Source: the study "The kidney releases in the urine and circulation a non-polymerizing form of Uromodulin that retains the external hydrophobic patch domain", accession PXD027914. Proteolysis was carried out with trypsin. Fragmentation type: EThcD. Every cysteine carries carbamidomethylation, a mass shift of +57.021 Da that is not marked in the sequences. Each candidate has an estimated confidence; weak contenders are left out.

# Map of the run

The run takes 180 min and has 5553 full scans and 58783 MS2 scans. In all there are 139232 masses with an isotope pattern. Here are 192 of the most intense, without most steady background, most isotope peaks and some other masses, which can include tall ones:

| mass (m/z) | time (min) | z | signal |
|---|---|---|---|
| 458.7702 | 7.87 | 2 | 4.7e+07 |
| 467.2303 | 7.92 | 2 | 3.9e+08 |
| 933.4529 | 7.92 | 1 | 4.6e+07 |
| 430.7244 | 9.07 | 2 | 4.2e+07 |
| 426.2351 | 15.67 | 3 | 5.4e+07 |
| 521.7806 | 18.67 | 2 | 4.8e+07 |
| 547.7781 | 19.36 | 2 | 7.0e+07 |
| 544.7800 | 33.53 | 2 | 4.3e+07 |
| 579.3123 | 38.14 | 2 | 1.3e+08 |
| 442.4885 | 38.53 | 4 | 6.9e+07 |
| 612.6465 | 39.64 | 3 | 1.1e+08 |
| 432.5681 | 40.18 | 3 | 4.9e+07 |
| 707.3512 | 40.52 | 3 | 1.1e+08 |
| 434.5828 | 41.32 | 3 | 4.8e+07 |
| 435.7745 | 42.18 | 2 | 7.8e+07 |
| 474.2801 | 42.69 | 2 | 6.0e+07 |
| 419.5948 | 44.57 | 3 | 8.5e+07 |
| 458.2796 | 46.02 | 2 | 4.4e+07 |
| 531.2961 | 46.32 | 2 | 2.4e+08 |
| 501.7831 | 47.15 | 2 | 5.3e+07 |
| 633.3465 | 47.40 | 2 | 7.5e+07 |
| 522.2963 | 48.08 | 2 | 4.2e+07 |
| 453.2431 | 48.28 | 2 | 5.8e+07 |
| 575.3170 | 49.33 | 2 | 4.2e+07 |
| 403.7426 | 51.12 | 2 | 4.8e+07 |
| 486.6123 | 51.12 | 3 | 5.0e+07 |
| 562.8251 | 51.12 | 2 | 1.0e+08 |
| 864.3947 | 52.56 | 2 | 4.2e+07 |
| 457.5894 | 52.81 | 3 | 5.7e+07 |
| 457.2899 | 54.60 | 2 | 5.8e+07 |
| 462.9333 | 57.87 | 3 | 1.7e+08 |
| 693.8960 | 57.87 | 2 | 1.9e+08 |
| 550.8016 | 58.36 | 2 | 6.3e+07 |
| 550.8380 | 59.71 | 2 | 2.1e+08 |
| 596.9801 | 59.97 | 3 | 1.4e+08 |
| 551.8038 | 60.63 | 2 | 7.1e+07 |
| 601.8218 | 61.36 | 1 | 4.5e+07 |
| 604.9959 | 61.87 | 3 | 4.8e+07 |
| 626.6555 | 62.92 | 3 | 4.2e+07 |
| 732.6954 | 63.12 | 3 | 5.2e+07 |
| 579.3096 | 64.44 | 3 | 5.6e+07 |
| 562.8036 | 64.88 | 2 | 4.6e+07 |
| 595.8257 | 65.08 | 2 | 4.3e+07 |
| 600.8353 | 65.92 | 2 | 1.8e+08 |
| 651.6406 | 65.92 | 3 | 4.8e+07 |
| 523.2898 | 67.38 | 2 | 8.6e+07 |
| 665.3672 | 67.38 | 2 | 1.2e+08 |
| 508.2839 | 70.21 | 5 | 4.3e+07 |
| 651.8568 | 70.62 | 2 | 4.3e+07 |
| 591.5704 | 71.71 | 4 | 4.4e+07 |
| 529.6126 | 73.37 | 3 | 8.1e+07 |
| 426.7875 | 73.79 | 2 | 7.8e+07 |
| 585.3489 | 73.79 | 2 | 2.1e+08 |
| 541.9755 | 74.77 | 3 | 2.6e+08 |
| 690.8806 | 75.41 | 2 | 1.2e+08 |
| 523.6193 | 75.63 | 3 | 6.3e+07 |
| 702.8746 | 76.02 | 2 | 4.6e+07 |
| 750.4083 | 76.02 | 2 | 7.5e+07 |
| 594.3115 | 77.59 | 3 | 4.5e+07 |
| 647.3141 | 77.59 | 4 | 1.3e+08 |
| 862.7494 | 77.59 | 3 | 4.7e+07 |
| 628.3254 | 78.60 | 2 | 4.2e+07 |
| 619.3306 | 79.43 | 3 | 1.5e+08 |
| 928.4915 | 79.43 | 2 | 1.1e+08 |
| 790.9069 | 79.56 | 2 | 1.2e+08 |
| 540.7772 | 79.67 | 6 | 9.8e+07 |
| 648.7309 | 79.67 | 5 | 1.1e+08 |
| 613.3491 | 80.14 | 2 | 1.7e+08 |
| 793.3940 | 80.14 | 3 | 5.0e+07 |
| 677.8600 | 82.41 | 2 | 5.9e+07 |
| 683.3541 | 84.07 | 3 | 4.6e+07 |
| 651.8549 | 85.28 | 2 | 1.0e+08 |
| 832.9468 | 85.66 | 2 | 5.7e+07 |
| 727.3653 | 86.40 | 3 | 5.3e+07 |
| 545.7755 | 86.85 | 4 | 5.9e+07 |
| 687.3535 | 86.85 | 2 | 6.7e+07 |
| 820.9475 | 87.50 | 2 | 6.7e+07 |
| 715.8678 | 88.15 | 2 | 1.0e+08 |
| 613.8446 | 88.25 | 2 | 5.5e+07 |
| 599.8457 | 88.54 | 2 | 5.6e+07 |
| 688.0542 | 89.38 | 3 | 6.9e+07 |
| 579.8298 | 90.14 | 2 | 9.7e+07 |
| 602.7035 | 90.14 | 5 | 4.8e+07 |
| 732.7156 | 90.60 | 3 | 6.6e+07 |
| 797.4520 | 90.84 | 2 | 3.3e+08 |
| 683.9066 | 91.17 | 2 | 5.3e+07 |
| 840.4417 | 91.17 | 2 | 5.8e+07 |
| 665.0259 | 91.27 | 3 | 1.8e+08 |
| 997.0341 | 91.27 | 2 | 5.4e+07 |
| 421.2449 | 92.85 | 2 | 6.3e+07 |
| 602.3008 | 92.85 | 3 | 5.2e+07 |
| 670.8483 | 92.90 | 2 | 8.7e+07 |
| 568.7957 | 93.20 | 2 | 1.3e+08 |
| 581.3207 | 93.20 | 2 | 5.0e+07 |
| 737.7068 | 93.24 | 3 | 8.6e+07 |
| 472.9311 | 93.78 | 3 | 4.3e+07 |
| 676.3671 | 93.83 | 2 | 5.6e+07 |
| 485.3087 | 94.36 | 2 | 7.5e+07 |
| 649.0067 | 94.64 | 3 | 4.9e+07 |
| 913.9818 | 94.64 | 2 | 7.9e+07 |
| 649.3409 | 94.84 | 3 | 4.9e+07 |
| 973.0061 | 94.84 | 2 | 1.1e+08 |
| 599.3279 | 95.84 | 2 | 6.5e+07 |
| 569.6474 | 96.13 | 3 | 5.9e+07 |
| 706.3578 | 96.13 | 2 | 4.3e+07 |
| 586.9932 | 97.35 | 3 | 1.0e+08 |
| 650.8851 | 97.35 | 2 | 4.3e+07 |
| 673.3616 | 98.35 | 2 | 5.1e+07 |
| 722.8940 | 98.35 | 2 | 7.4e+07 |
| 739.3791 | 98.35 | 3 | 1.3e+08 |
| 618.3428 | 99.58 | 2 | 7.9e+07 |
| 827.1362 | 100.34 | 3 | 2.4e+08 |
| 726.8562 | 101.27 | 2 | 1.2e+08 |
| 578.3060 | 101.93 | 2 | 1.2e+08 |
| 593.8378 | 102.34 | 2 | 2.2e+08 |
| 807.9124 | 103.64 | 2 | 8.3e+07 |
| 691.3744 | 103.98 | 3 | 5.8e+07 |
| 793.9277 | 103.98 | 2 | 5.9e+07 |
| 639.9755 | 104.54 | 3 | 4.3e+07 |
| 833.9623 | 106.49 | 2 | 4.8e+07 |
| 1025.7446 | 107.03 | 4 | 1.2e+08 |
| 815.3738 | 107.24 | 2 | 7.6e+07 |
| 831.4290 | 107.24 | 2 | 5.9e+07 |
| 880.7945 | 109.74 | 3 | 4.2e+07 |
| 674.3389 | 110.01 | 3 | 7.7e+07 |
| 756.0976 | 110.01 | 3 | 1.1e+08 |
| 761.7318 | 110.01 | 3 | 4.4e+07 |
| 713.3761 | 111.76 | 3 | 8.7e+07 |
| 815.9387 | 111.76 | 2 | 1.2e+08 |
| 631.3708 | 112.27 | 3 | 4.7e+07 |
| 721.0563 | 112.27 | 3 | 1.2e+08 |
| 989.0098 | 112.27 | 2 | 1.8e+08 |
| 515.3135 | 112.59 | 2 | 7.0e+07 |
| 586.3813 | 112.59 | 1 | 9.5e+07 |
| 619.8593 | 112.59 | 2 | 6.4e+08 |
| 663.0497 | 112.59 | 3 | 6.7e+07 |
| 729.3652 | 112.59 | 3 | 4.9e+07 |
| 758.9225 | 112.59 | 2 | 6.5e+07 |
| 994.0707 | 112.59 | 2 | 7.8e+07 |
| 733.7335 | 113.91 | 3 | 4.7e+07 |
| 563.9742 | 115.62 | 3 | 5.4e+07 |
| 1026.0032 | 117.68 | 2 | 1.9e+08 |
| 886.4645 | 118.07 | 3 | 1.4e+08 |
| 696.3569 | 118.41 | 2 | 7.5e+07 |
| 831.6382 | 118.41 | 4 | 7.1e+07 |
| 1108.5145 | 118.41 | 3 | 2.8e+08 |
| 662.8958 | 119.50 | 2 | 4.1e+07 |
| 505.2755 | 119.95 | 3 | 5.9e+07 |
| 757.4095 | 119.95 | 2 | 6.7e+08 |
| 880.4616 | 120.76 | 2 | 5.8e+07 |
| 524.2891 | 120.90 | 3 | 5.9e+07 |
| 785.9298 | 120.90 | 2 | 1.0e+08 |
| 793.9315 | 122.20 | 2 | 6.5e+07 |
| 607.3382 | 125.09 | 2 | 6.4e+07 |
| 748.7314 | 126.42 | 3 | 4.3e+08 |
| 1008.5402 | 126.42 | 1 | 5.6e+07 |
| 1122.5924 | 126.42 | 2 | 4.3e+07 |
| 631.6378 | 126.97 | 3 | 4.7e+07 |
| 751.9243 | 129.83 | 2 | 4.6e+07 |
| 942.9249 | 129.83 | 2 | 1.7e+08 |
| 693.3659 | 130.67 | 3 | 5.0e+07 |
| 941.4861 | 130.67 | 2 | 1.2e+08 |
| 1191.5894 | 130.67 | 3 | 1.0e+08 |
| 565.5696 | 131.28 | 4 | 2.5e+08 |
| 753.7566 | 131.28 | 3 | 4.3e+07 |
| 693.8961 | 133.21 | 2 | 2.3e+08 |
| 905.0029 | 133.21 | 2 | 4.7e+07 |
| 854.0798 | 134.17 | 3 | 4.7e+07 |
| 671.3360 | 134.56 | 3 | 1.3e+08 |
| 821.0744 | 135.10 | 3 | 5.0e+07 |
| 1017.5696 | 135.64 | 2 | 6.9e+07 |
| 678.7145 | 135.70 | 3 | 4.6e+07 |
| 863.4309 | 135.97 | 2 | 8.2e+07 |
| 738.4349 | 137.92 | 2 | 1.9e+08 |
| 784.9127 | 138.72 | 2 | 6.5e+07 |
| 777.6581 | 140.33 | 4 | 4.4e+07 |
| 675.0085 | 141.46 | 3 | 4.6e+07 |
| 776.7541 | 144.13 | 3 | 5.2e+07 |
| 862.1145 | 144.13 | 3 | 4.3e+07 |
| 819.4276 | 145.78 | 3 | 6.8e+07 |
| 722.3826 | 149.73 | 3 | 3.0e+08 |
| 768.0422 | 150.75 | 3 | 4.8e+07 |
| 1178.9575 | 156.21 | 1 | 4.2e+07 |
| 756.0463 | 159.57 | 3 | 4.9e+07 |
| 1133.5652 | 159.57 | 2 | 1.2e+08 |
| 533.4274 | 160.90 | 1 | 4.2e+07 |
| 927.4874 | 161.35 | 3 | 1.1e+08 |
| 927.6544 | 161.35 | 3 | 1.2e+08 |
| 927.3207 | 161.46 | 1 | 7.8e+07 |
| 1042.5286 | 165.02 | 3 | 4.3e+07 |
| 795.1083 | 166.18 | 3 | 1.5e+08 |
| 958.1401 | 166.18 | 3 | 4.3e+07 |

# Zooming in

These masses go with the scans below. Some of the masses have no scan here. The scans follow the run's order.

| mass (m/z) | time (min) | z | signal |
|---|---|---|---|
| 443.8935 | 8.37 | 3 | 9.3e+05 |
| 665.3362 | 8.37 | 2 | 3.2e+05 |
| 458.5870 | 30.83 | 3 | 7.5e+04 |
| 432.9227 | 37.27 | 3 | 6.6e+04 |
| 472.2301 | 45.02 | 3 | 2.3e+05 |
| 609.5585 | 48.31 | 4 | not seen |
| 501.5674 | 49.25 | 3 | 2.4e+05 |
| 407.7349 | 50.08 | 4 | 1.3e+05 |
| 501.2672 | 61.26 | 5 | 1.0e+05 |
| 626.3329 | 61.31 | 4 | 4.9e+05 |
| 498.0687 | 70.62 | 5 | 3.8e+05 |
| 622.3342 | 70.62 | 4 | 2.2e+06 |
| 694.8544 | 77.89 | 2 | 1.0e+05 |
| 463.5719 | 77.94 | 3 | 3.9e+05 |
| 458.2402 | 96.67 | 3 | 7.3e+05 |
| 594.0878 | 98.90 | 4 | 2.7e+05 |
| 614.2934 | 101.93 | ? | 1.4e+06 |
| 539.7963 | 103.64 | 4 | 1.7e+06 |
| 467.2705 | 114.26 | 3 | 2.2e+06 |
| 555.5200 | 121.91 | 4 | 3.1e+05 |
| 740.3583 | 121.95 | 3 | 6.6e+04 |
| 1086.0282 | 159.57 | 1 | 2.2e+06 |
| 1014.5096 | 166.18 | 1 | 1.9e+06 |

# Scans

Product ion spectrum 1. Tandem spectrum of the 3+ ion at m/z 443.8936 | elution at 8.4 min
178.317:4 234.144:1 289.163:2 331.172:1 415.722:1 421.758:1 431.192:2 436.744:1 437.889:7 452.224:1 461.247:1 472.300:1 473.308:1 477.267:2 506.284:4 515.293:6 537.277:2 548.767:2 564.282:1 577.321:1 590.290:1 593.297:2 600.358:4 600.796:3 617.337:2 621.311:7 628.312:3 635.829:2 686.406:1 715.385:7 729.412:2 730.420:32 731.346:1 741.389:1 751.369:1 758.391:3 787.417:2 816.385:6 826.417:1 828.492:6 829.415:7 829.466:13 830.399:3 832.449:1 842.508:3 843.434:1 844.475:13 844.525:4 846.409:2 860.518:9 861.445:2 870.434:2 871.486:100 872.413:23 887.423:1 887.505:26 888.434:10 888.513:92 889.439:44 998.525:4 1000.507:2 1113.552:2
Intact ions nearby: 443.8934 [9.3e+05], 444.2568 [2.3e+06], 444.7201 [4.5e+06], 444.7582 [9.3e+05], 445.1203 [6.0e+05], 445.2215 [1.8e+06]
Call: QQGLAEPEKDSK (confidence 90%)
Fragment ions:
  234.144 y2
  331.172 c3
  437.889 precursor-18^3
  452.224 y8^2
  461.247 z4
  477.267 y4
  515.293 c5
  537.277 y10^2
  548.767 b10^2
  590.290 z5
  593.297 z11^2
  600.796 c11^2
  741.389 c7
  816.385 z7
  870.434 c8
  887.423 z8
  888.434 z8+1
  998.525 c9
  1000.507 z9
  1113.552 c10

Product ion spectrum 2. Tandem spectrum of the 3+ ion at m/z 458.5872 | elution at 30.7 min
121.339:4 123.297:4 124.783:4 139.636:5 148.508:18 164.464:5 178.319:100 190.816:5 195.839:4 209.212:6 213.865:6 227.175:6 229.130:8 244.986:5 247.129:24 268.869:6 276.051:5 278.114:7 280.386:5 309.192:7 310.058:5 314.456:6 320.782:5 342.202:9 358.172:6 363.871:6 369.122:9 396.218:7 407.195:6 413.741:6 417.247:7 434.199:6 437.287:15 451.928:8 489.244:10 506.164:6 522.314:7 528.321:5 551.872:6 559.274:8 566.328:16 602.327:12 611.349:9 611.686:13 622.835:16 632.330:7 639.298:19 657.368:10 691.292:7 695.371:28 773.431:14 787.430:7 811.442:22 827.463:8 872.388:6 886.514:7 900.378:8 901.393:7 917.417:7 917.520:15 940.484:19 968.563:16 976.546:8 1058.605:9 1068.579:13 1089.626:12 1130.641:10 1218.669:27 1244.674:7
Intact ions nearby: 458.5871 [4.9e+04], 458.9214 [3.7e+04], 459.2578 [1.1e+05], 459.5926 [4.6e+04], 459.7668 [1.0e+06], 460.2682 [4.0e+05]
Call: LM[Oxidation]ERPILATADK (confidence 60%)
Fragment ions:
  247.129 z2+1
  407.195 c3
  489.244 z5
  602.327 z6
  622.835 c11^2
  773.431 c6
  886.514 c7
  968.563 z9
  1058.605 c9
  1244.674 c11

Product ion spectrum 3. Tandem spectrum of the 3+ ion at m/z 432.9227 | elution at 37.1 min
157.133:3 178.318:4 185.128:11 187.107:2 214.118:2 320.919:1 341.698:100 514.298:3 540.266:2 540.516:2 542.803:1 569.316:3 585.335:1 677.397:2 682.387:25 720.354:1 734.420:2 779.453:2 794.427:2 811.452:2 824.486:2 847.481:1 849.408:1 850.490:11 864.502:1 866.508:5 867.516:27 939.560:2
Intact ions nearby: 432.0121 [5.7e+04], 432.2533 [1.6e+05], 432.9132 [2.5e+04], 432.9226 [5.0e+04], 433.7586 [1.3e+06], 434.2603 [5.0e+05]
Call: VLQPAIDKGDIK (confidence 60%)
Fragment ions:
  542.803 y10^2
  939.560 c9

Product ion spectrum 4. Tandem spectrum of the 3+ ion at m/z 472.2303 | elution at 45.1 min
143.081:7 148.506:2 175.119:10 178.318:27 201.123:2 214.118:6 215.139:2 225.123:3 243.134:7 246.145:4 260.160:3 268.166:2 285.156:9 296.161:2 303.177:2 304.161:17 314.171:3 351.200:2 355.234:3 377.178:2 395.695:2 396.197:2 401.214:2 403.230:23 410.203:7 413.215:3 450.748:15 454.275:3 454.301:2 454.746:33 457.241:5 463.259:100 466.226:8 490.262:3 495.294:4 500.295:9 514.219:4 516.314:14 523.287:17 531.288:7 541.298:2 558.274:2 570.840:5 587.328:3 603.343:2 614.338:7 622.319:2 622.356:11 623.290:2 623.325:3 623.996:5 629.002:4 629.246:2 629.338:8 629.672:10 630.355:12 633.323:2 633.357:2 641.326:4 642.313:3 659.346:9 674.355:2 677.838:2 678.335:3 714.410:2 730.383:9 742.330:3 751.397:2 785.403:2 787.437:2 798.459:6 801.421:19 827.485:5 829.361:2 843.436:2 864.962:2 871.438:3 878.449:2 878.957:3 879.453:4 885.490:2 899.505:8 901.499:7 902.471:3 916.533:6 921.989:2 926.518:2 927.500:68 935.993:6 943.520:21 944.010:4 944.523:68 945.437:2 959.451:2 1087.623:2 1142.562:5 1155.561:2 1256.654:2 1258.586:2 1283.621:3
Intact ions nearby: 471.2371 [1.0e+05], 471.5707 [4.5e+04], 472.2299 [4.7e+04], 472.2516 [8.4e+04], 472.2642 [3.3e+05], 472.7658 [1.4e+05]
Call: QACHDLSLLSDR (confidence 90%)
Fragment ions:
  175.119 y1
  377.178 y3
  466.226 precursor-18^3
  490.262 y4
  514.219 c4
  587.328 z5
  603.343 y5
  629.246 c5
  674.355 z6
  742.330 c6
  787.437 z7
  829.361 c7
  902.471 z8
  1142.562 c10

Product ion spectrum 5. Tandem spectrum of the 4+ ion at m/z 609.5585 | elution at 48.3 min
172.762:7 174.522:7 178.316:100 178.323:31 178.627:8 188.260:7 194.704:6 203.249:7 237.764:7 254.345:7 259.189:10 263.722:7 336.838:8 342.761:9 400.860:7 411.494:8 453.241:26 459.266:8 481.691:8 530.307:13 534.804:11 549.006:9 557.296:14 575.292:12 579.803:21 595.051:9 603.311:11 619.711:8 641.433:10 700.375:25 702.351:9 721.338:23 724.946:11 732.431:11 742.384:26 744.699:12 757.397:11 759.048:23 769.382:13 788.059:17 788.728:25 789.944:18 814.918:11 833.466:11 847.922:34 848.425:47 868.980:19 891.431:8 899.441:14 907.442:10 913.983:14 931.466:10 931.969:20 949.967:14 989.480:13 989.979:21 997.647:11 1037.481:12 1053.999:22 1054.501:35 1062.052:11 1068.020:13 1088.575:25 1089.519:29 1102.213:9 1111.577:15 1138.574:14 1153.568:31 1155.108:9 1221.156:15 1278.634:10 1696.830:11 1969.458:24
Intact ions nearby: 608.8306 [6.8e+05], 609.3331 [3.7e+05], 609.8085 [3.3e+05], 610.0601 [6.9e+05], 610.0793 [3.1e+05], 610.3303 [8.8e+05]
Call: GSLYHYANNLQRPYDPAEAKK (confidence 98%)
Fragment ions:
  259.189 z2
  459.266 z4
  530.307 z5
  575.292 c5
  579.803 z10^2
  700.375 z12^2
  742.384 z7
  757.397 z13^2
  759.048 z19^3
  769.382 c20^3
  788.059 z20^3
  847.922 c14^2
  848.425 c14^2 M+1
  931.466 z16^2
  931.969 z16^2 M+1
  989.480 c17^2
  989.979 c17^2 M+1
  1037.481 c9
  1053.999 c18^2
  1054.501 c18^2 M+1
  1153.568 c20^2

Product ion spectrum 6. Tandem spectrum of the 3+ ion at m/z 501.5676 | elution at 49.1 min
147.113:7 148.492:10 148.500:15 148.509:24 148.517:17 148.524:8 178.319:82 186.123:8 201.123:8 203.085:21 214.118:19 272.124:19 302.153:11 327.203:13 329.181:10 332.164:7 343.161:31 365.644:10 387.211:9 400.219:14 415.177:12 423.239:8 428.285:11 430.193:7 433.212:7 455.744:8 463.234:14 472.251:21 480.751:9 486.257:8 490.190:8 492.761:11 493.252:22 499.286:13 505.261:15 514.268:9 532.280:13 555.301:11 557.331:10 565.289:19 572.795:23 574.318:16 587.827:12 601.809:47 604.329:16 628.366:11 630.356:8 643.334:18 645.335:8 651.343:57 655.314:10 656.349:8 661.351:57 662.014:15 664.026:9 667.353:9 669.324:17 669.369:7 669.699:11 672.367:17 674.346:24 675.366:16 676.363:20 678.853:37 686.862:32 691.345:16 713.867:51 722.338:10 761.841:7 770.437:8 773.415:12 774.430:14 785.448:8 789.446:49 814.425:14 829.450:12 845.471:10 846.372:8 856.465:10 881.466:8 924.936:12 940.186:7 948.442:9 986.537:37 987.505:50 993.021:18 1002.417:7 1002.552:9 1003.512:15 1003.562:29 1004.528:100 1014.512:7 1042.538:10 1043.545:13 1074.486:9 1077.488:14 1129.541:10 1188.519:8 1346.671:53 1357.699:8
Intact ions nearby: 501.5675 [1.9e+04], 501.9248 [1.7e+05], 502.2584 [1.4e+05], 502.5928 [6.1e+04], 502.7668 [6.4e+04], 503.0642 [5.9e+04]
Call: ADNGDAWVEVNGQK (confidence 90%)
Fragment ions:
  147.113 y1
  387.211 y7^2
  490.190 c5
  674.346 y6
  773.415 y7
  846.372 c8
  1014.512 z9
  1074.486 c10
  1129.541 z10
  1188.519 c11

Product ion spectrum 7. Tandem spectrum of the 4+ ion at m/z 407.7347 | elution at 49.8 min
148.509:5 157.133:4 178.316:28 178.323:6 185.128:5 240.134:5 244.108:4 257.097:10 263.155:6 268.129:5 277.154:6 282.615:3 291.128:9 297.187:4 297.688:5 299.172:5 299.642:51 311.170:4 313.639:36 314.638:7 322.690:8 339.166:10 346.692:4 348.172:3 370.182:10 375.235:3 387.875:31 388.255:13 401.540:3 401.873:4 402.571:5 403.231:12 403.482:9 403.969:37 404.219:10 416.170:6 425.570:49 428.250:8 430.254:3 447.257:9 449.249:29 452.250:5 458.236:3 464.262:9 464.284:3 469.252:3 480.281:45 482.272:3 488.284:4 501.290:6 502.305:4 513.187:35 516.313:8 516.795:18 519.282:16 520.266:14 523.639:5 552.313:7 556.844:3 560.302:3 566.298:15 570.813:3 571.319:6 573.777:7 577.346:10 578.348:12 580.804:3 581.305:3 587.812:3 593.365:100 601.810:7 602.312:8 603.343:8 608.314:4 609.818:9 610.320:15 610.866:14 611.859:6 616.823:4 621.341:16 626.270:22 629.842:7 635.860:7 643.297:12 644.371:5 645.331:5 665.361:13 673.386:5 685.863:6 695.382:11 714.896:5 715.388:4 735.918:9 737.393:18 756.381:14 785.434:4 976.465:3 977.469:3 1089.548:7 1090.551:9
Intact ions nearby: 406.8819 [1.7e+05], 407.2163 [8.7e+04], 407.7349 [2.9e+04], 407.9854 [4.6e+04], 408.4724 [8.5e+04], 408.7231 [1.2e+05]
Call: KLEGPAGFKPIDTVR (confidence 98%)
Fragment ions:
  263.155 b5^2
  375.235 y3
  388.255 c3
  403.231 precursor-18^4
  403.482 precursor-18^4 M+1
  428.250 b4
  452.250 b13^3
  488.284 y8^2
  516.795 y9^2
  552.313 y10^2
  578.348 c11^2
  603.343 y5
  621.341 z12^2
  635.860 c12^2
  685.863 z13^2
  735.918 c14^2

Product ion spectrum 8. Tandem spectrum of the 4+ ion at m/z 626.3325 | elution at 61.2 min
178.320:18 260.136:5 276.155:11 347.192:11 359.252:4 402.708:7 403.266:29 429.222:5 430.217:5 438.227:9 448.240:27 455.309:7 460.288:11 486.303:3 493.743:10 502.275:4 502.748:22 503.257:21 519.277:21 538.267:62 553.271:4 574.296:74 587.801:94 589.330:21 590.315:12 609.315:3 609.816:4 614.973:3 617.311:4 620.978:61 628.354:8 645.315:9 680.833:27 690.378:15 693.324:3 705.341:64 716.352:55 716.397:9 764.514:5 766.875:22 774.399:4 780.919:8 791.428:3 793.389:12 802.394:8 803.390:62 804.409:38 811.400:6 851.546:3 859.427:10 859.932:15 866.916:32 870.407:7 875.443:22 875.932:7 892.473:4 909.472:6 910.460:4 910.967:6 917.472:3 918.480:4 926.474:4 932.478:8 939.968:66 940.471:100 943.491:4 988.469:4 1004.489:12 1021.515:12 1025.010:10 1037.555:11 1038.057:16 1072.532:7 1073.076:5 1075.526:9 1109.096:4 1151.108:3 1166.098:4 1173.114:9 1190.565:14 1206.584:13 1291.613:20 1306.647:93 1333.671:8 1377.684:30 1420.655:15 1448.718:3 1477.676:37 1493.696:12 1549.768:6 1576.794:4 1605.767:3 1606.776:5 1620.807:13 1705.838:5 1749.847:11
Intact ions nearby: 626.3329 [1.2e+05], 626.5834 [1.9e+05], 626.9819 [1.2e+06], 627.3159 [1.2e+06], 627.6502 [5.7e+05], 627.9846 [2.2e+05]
Call: RALPLPVSVPSHCELM[Oxidation]RPAAER (confidence 90%)
Fragment ions:
  430.217 z4
  455.309 c4
  693.324 y11^2
  716.397 c13^2
  764.514 c7
  780.919 c14^2
  851.546 c8
  870.407 z15^2
  943.491 z8
  1025.010 z18^2
  1037.555 c18^2
  1038.057 c18^2 M+1
  1072.532 z9
  1073.076 c19^2
  1173.114 c21^2

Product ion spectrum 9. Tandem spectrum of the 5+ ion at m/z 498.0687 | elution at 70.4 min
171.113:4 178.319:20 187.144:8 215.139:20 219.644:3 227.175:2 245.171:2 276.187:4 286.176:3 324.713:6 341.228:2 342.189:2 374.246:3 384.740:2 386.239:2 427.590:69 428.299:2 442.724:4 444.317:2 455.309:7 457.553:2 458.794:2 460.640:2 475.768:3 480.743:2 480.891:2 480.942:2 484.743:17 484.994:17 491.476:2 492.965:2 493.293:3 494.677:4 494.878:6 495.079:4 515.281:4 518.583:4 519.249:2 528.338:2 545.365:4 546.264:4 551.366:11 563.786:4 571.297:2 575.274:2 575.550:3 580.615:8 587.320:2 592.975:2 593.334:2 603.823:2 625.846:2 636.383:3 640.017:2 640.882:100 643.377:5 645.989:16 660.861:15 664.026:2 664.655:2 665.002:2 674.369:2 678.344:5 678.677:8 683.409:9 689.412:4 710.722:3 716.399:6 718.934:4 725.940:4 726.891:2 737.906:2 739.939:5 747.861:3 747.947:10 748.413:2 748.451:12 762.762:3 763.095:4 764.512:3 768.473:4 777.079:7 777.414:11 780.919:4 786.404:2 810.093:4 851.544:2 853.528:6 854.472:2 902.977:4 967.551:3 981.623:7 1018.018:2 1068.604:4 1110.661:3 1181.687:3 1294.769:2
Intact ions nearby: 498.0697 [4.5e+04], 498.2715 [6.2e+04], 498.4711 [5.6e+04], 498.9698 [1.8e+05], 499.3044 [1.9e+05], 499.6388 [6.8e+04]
Compared with scan 8, the neutral mass is about 15.99 Da lighter. The peaks in common include that scan's c4, c7, c8, c13^2 and c14^2.
Call: RALPLPVSVPSHCELMRPAAER (confidence 99%)
Fragment ions:
  219.644 b4^2
  245.171 c2
  276.187 b5^2
  286.176 int(VSV)
  324.713 b6^2
  341.228 b3
  342.189 z6^2
  374.246 b7^2
  455.309 c4
  480.891 z12^3
  518.583 y13^3
  546.264 z14^3
  551.366 b5
  575.274 z15^3
  580.615 y15^3
  636.383 c12^2
  645.989 y17^3
  678.344 z18^3
  678.677 z18^3 M+1
  716.399 c13^2
  764.512 c7
  777.079 c21^3
  777.414 y21^3
  780.919 c14^2
  851.544 c8
  902.977 c16^2

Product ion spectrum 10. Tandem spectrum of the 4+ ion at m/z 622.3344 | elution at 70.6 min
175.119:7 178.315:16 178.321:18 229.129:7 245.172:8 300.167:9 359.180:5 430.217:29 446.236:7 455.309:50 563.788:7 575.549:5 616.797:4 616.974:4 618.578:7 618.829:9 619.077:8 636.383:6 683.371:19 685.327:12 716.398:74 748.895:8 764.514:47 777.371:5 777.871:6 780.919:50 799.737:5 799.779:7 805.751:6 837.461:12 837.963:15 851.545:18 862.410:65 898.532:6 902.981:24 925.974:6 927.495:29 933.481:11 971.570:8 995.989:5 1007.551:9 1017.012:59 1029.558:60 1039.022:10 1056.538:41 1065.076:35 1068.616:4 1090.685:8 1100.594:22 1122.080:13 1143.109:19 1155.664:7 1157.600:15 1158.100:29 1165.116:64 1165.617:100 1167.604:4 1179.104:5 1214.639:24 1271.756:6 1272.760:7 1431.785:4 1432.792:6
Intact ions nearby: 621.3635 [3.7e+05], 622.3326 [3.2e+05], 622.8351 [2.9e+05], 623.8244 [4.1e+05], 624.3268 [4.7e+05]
Same neutral mass as scan 9, at another charge and at about the same time. The peaks in common include scan 9's c2, c4, c7, c8, c12^2, c13^2, c14^2 and c16^2.
Call: RALPLPVSVPSHCELMRPAAER (confidence 99%)
Fragment ions:
  175.119 y1
  245.172 c2
  359.180 z3
  430.217 z4
  446.236 y4
  455.309 c4
  616.797 y10^2
  636.383 c12^2
  683.371 z6
  685.327 y11^2
  716.398 c13^2
  764.514 c7
  777.371 y13^2
  777.871 y13^2 M+1
  780.919 c14^2
  837.461 c15^2
  837.963 c15^2 M+1
  851.545 c8
  862.410 z15^2
  902.981 c16^2
  927.495 z8
  1017.012 z18^2
  1029.558 c18^2
  1056.538 z9
  1065.076 c19^2
  1100.594 c20^2
  1122.080 z20^2
  1157.600 z21^2
  1158.100 z21^2 M+1
  1165.116 c21^2
  1165.617 y21^2
  1271.756 c12
  1272.760 c12 M+1
  1431.785 c13
  1432.792 c13 M+1

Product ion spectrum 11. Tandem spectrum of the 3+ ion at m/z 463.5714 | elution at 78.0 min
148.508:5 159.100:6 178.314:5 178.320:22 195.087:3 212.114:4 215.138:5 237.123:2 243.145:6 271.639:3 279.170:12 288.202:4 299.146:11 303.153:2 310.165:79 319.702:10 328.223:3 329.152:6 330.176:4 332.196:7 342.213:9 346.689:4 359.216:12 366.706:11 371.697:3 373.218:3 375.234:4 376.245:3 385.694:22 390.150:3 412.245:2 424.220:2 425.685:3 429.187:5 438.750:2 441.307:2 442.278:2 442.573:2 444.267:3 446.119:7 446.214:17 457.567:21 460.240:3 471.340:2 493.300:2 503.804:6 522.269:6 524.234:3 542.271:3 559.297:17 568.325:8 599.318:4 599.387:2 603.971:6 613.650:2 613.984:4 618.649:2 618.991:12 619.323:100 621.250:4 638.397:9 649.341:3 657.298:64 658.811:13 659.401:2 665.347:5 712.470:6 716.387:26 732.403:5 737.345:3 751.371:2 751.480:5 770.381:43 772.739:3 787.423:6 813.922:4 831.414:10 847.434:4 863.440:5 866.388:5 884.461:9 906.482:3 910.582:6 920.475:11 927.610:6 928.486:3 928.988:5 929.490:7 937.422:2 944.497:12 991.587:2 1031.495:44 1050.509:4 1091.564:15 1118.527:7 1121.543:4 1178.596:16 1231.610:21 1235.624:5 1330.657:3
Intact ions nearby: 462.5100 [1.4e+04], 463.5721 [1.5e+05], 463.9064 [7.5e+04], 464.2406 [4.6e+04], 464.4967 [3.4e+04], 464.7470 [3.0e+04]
Call: HGSFLDLPM[Oxidation]SIR (confidence 99%)
Fragment ions:
  159.100 z1
  195.087 b2
  212.114 c2
  271.639 b5^2
  288.202 y2
  299.146 c3
  310.165 y5^2
  329.152 b6^2
  359.216 z3
  366.706 y6^2
  375.234 y3
  385.694 b7^2
  424.220 y7^2
  429.187 b4
  446.214 c4
  457.567 precursor-18^3
  522.269 y4
  542.271 b5
  559.297 c5
  619.323 y5
  657.298 b6
  716.387 z6
  732.403 y6
  770.381 b7
  831.414 z7
  847.434 y7
  884.461 c8
  944.497 z8
  1031.495 c9
  1091.564 z9
  1118.527 c10
  1178.596 z10
  1231.610 c11
  1235.624 z11

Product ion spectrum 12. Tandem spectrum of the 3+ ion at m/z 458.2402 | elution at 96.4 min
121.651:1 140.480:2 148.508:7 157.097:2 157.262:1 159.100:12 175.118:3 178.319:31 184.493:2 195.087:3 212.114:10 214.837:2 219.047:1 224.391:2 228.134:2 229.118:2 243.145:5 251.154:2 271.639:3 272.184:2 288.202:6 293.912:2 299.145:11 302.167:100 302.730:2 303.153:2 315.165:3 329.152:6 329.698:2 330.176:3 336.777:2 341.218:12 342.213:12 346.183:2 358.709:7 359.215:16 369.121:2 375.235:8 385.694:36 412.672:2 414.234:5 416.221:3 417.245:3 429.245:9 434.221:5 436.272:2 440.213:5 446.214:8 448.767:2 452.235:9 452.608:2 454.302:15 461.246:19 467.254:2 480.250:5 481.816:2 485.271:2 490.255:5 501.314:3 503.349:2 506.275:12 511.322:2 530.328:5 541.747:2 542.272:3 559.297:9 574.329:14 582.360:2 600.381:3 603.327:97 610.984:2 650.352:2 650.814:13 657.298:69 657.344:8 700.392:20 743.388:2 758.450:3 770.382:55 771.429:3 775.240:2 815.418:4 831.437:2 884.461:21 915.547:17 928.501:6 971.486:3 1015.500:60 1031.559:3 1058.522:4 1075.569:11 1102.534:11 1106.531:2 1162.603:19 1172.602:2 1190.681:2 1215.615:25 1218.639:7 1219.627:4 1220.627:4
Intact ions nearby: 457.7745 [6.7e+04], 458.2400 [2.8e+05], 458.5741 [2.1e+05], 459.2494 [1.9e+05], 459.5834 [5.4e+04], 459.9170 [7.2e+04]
Against scan 11, this peptide measures about 15.99 Da lighter. Shared peaks include that scan's c3, c4, c5, c8, y2, y3, z1 and z3. Moved by the same mass: that scan's c9 to 1015.500, c10 to 1102.534, c11 to 1215.615, y4 to 506.275, y5 to 603.327.
Call: HGSFLDLPMSIR (confidence 99%)
Fragment ions:
  159.100 z1
  175.118 y1
  195.087 b2
  212.114 c2
  229.118 int(LD)
  271.639 b5^2
  272.184 z2
  288.202 y2
  299.145 c3
  302.167 y5^2
  329.152 b6^2
  358.709 y6^2
  359.215 z3
  375.235 y3
  385.694 b7^2
  416.221 y7^2
  434.221 b8^2
  446.214 c4
  452.235 precursor-18^3
  490.255 z4
  506.275 y4
  542.272 b5
  559.297 c5
  603.327 y5
  657.298 b6
  700.392 z6
  770.382 b7
  815.418 z7
  831.437 y7
  884.461 c8
  928.501 z8
  1015.500 c9
  1075.569 z9
  1102.534 c10
  1162.603 z10
  1215.615 c11
  1219.627 z11
  1220.627 z11+1

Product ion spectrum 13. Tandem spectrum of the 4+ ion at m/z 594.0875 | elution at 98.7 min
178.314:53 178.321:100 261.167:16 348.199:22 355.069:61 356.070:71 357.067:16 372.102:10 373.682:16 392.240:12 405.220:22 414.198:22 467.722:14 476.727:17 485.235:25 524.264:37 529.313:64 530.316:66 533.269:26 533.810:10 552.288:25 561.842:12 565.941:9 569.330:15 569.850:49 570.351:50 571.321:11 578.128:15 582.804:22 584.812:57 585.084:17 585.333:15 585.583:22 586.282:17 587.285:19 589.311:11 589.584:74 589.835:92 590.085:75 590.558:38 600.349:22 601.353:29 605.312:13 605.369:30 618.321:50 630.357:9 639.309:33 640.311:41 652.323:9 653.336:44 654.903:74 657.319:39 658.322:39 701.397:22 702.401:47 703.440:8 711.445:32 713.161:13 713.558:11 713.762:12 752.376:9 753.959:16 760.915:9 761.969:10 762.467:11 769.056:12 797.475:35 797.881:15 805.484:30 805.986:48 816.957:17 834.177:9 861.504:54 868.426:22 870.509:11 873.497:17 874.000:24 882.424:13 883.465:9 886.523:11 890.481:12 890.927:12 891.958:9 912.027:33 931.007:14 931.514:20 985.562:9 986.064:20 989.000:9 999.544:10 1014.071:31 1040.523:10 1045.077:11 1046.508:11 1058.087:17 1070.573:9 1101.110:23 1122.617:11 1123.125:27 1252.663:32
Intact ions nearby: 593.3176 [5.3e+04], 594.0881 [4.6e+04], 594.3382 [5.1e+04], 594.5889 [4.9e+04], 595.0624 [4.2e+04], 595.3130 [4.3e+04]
Call: RSSGFTQSTIVAGPLLLDLNRK (confidence 99%)
Fragment ions:
  261.167 c2
  348.199 c3
  373.682 b7-18^2
  405.220 c4
  467.722 b9-18^2
  476.727 b9^2
  485.235 c9^2
  524.264 b10-18^2
  533.269 b10^2
  552.288 c5
  561.842 z10^2
  569.850 y10^2
  570.351 y10^2 M+1
  582.804 b11^2
  589.584 precursor-18^4
  589.835 precursor-17^4
  590.085 precursor-17^4 M+1
  605.369 y11^2
  618.321 b12^2
  630.357 z5+1
  653.336 c6
  654.903 y12^2
  703.440 z13^2
  711.445 y13^2
  753.959 z14^2
  761.969 y14^2
  762.467 y14^2 M+1
  797.475 z15^2
  805.484 y15^2
  805.986 y15^2 M+1
  816.957 c16^2
  861.504 z16^2
  868.426 c8
  873.497 c17^2
  874.000 c17^2 M+1
  912.027 z17^2
  931.007 c18^2
  931.514 c18^2 M+1
  985.562 z18^2
  986.064 z18^2 M+1
  1014.071 z19^2
  1101.110 z21^2
  1122.617 c21^2
  1123.125 c21^2 M+1
  1252.663 c12

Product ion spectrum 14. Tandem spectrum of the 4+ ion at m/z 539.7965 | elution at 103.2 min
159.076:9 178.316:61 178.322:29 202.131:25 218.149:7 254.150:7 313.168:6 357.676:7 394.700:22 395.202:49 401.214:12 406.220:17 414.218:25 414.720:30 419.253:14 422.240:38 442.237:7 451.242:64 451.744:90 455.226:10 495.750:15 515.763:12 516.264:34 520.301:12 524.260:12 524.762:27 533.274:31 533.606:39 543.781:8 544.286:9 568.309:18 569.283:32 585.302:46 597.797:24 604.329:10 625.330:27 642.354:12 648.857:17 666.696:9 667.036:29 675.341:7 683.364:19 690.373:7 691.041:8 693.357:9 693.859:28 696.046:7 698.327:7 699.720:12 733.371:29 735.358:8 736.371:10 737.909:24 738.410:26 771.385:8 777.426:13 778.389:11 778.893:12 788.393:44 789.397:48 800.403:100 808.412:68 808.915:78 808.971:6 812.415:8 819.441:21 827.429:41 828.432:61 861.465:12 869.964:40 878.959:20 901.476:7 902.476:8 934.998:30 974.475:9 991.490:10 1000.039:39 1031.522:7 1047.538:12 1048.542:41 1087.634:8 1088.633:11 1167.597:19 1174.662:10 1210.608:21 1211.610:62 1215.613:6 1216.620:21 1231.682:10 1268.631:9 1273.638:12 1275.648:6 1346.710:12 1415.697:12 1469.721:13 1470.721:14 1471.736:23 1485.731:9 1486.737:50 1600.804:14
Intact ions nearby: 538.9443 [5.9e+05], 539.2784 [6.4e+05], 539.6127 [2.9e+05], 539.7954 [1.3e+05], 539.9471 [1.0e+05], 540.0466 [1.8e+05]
Call: ASLLDSEKLISGDKYTFIR (confidence 99%)
Fragment ions:
  159.076 b2
  254.150 b3-18
  419.253 z3
  520.301 z4
  543.781 y9^2
  544.286 y9^2 M+1
  604.329 c6
  648.857 z11^2
  666.696 y17^3
  667.036 c18^3
  683.364 z5
  690.373 z18^3
  733.371 c7
  737.909 c14^2
  738.410 c14^2 M+1
  777.426 z13^2
  819.441 c15^2
  861.465 c8
  869.964 c16^2
  1000.039 c18^2
  1087.634 c10
  1174.662 c11
  1231.682 c12
  1346.710 c13
Likely also present: QTPGAIGYIEYGFAK (3+), giving y2 218.149, y4 422.240, b5 455.226, b6 568.309, y5 585.302, b7 625.330, b8 788.393, y7 827.429, b9 901.476

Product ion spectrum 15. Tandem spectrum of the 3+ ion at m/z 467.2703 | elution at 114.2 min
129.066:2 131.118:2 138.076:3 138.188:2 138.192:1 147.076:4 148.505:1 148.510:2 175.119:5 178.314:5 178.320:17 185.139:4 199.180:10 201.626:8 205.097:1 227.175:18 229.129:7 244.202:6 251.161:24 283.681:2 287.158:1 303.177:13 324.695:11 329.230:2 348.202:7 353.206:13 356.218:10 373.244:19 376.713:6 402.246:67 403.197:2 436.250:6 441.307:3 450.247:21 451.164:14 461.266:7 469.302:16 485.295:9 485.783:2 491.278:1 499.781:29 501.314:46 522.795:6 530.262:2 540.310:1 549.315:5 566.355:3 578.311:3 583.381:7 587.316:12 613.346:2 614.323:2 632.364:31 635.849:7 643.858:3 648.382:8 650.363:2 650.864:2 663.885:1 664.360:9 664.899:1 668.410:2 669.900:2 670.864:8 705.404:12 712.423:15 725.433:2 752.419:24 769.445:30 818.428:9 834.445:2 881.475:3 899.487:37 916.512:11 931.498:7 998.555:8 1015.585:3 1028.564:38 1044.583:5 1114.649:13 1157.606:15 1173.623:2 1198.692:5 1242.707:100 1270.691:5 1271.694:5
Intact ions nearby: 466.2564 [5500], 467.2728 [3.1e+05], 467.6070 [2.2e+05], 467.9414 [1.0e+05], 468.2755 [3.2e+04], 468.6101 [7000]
Call: LLEIPEGFVVQR (confidence 50%) or LLELPEGFVVQR (confidence 50%)
Fragment ions for the leading candidate:
  131.118 c1
  175.119 y1
  199.180 a2
  201.626 y3^2
  205.097 int(GF)
  227.175 b2
  244.202 c2
  251.161 y4^2
  287.158 z2
  303.177 y2
  324.695 y5^2
  353.206 y6^2
  356.218 b3
  373.244 c3
  402.246 y3
  441.307 a4
  461.266 precursor-18^3
  469.302 b4
  485.295 z4
  501.314 y4
  522.795 y9^2
  530.262 int(PEGFV)
  566.355 b5
  578.311 y10-18^2
  583.381 c5
  587.316 y10^2
  632.364 z5
  635.849 z11^2
  643.858 y11^2
  648.382 y5
  705.404 y6
  712.423 c6
  752.419 b7
  769.445 c7
  818.428 z7
  834.445 y7
  881.475 b8-18
  899.487 b8
  916.512 c8
  931.498 y8
  998.555 b9
  1015.585 c9
  1028.564 z9
  1044.583 y9
  1114.649 c10
  1157.606 z10
  1173.623 y10
  1242.707 c11
  1270.691 z11
  1271.694 z11+1

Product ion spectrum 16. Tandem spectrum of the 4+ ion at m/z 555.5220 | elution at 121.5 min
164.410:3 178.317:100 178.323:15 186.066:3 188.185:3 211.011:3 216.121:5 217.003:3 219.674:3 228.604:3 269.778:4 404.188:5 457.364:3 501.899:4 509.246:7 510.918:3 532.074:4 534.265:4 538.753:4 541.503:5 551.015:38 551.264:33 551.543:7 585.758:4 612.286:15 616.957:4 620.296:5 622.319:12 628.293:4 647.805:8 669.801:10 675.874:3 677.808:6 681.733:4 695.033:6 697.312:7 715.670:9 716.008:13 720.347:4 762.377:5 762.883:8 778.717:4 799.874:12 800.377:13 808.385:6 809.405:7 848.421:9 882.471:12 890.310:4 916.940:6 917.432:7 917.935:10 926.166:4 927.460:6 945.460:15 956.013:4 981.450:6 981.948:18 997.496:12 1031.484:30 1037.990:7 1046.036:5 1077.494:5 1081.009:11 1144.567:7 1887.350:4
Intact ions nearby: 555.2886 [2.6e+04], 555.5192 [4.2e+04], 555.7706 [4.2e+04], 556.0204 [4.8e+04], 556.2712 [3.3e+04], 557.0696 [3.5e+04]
Call: QLEFSLFDFELHATHGDGR (confidence 90%)
Fragment ions:
  216.121 z2
  404.188 y4
  538.753 z10^2
  551.015 precursor-18^4
  551.264 precursor-17^4
  612.286 z11^2
  616.957 y16^3
  620.296 y11^2
  622.319 c5
  669.801 z12^2
  677.808 y12^2
  697.312 z7
  762.377 c12^2
  762.883 c12^2 M+1
  799.874 z14^2
  800.377 z14^2 M+1
  848.421 c14^2
  882.471 c7
  945.460 c16^2
  981.450 z17^2
  997.496 c8
  1031.484 c18^2
  1037.990 z18^2
  1144.567 c9

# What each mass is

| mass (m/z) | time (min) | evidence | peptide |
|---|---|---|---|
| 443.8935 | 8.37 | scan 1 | QQGLAEPEKDSK |
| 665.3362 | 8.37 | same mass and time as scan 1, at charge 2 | QQGLAEPEKDSK |
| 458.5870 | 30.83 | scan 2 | LM[Oxidation]ERPILATADK (uncertain) |
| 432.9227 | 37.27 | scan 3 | VLQPAIDKGDIK (uncertain) |
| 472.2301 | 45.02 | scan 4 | QACHDLSLLSDR |
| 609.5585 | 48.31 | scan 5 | GSLYHYANNLQRPYDPAEAKK |
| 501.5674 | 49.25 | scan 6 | ADNGDAWVEVNGQK |
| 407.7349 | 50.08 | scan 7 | KLEGPAGFKPIDTVR |
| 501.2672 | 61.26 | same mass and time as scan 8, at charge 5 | RALPLPVSVPSHCELM[Oxidation]RPAAER |
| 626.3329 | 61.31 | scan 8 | RALPLPVSVPSHCELM[Oxidation]RPAAER |
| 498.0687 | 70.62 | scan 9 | RALPLPVSVPSHCELMRPAAER |
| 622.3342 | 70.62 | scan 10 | RALPLPVSVPSHCELMRPAAER |
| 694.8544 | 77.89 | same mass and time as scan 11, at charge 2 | HGSFLDLPM[Oxidation]SIR |
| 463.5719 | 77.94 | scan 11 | HGSFLDLPM[Oxidation]SIR |
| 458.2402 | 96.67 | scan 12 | HGSFLDLPMSIR |
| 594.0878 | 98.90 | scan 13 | RSSGFTQSTIVAGPLLLDLNRK |
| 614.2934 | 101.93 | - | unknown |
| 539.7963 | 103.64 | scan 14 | ASLLDSEKLISGDKYTFIR |
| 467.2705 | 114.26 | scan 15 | LLEIPEGFVVQR (I or L uncertain) |
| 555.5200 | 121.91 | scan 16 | QLEFSLFDFELHATHGDGR |
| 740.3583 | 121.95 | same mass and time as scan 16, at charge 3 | QLEFSLFDFELHATHGDGR |
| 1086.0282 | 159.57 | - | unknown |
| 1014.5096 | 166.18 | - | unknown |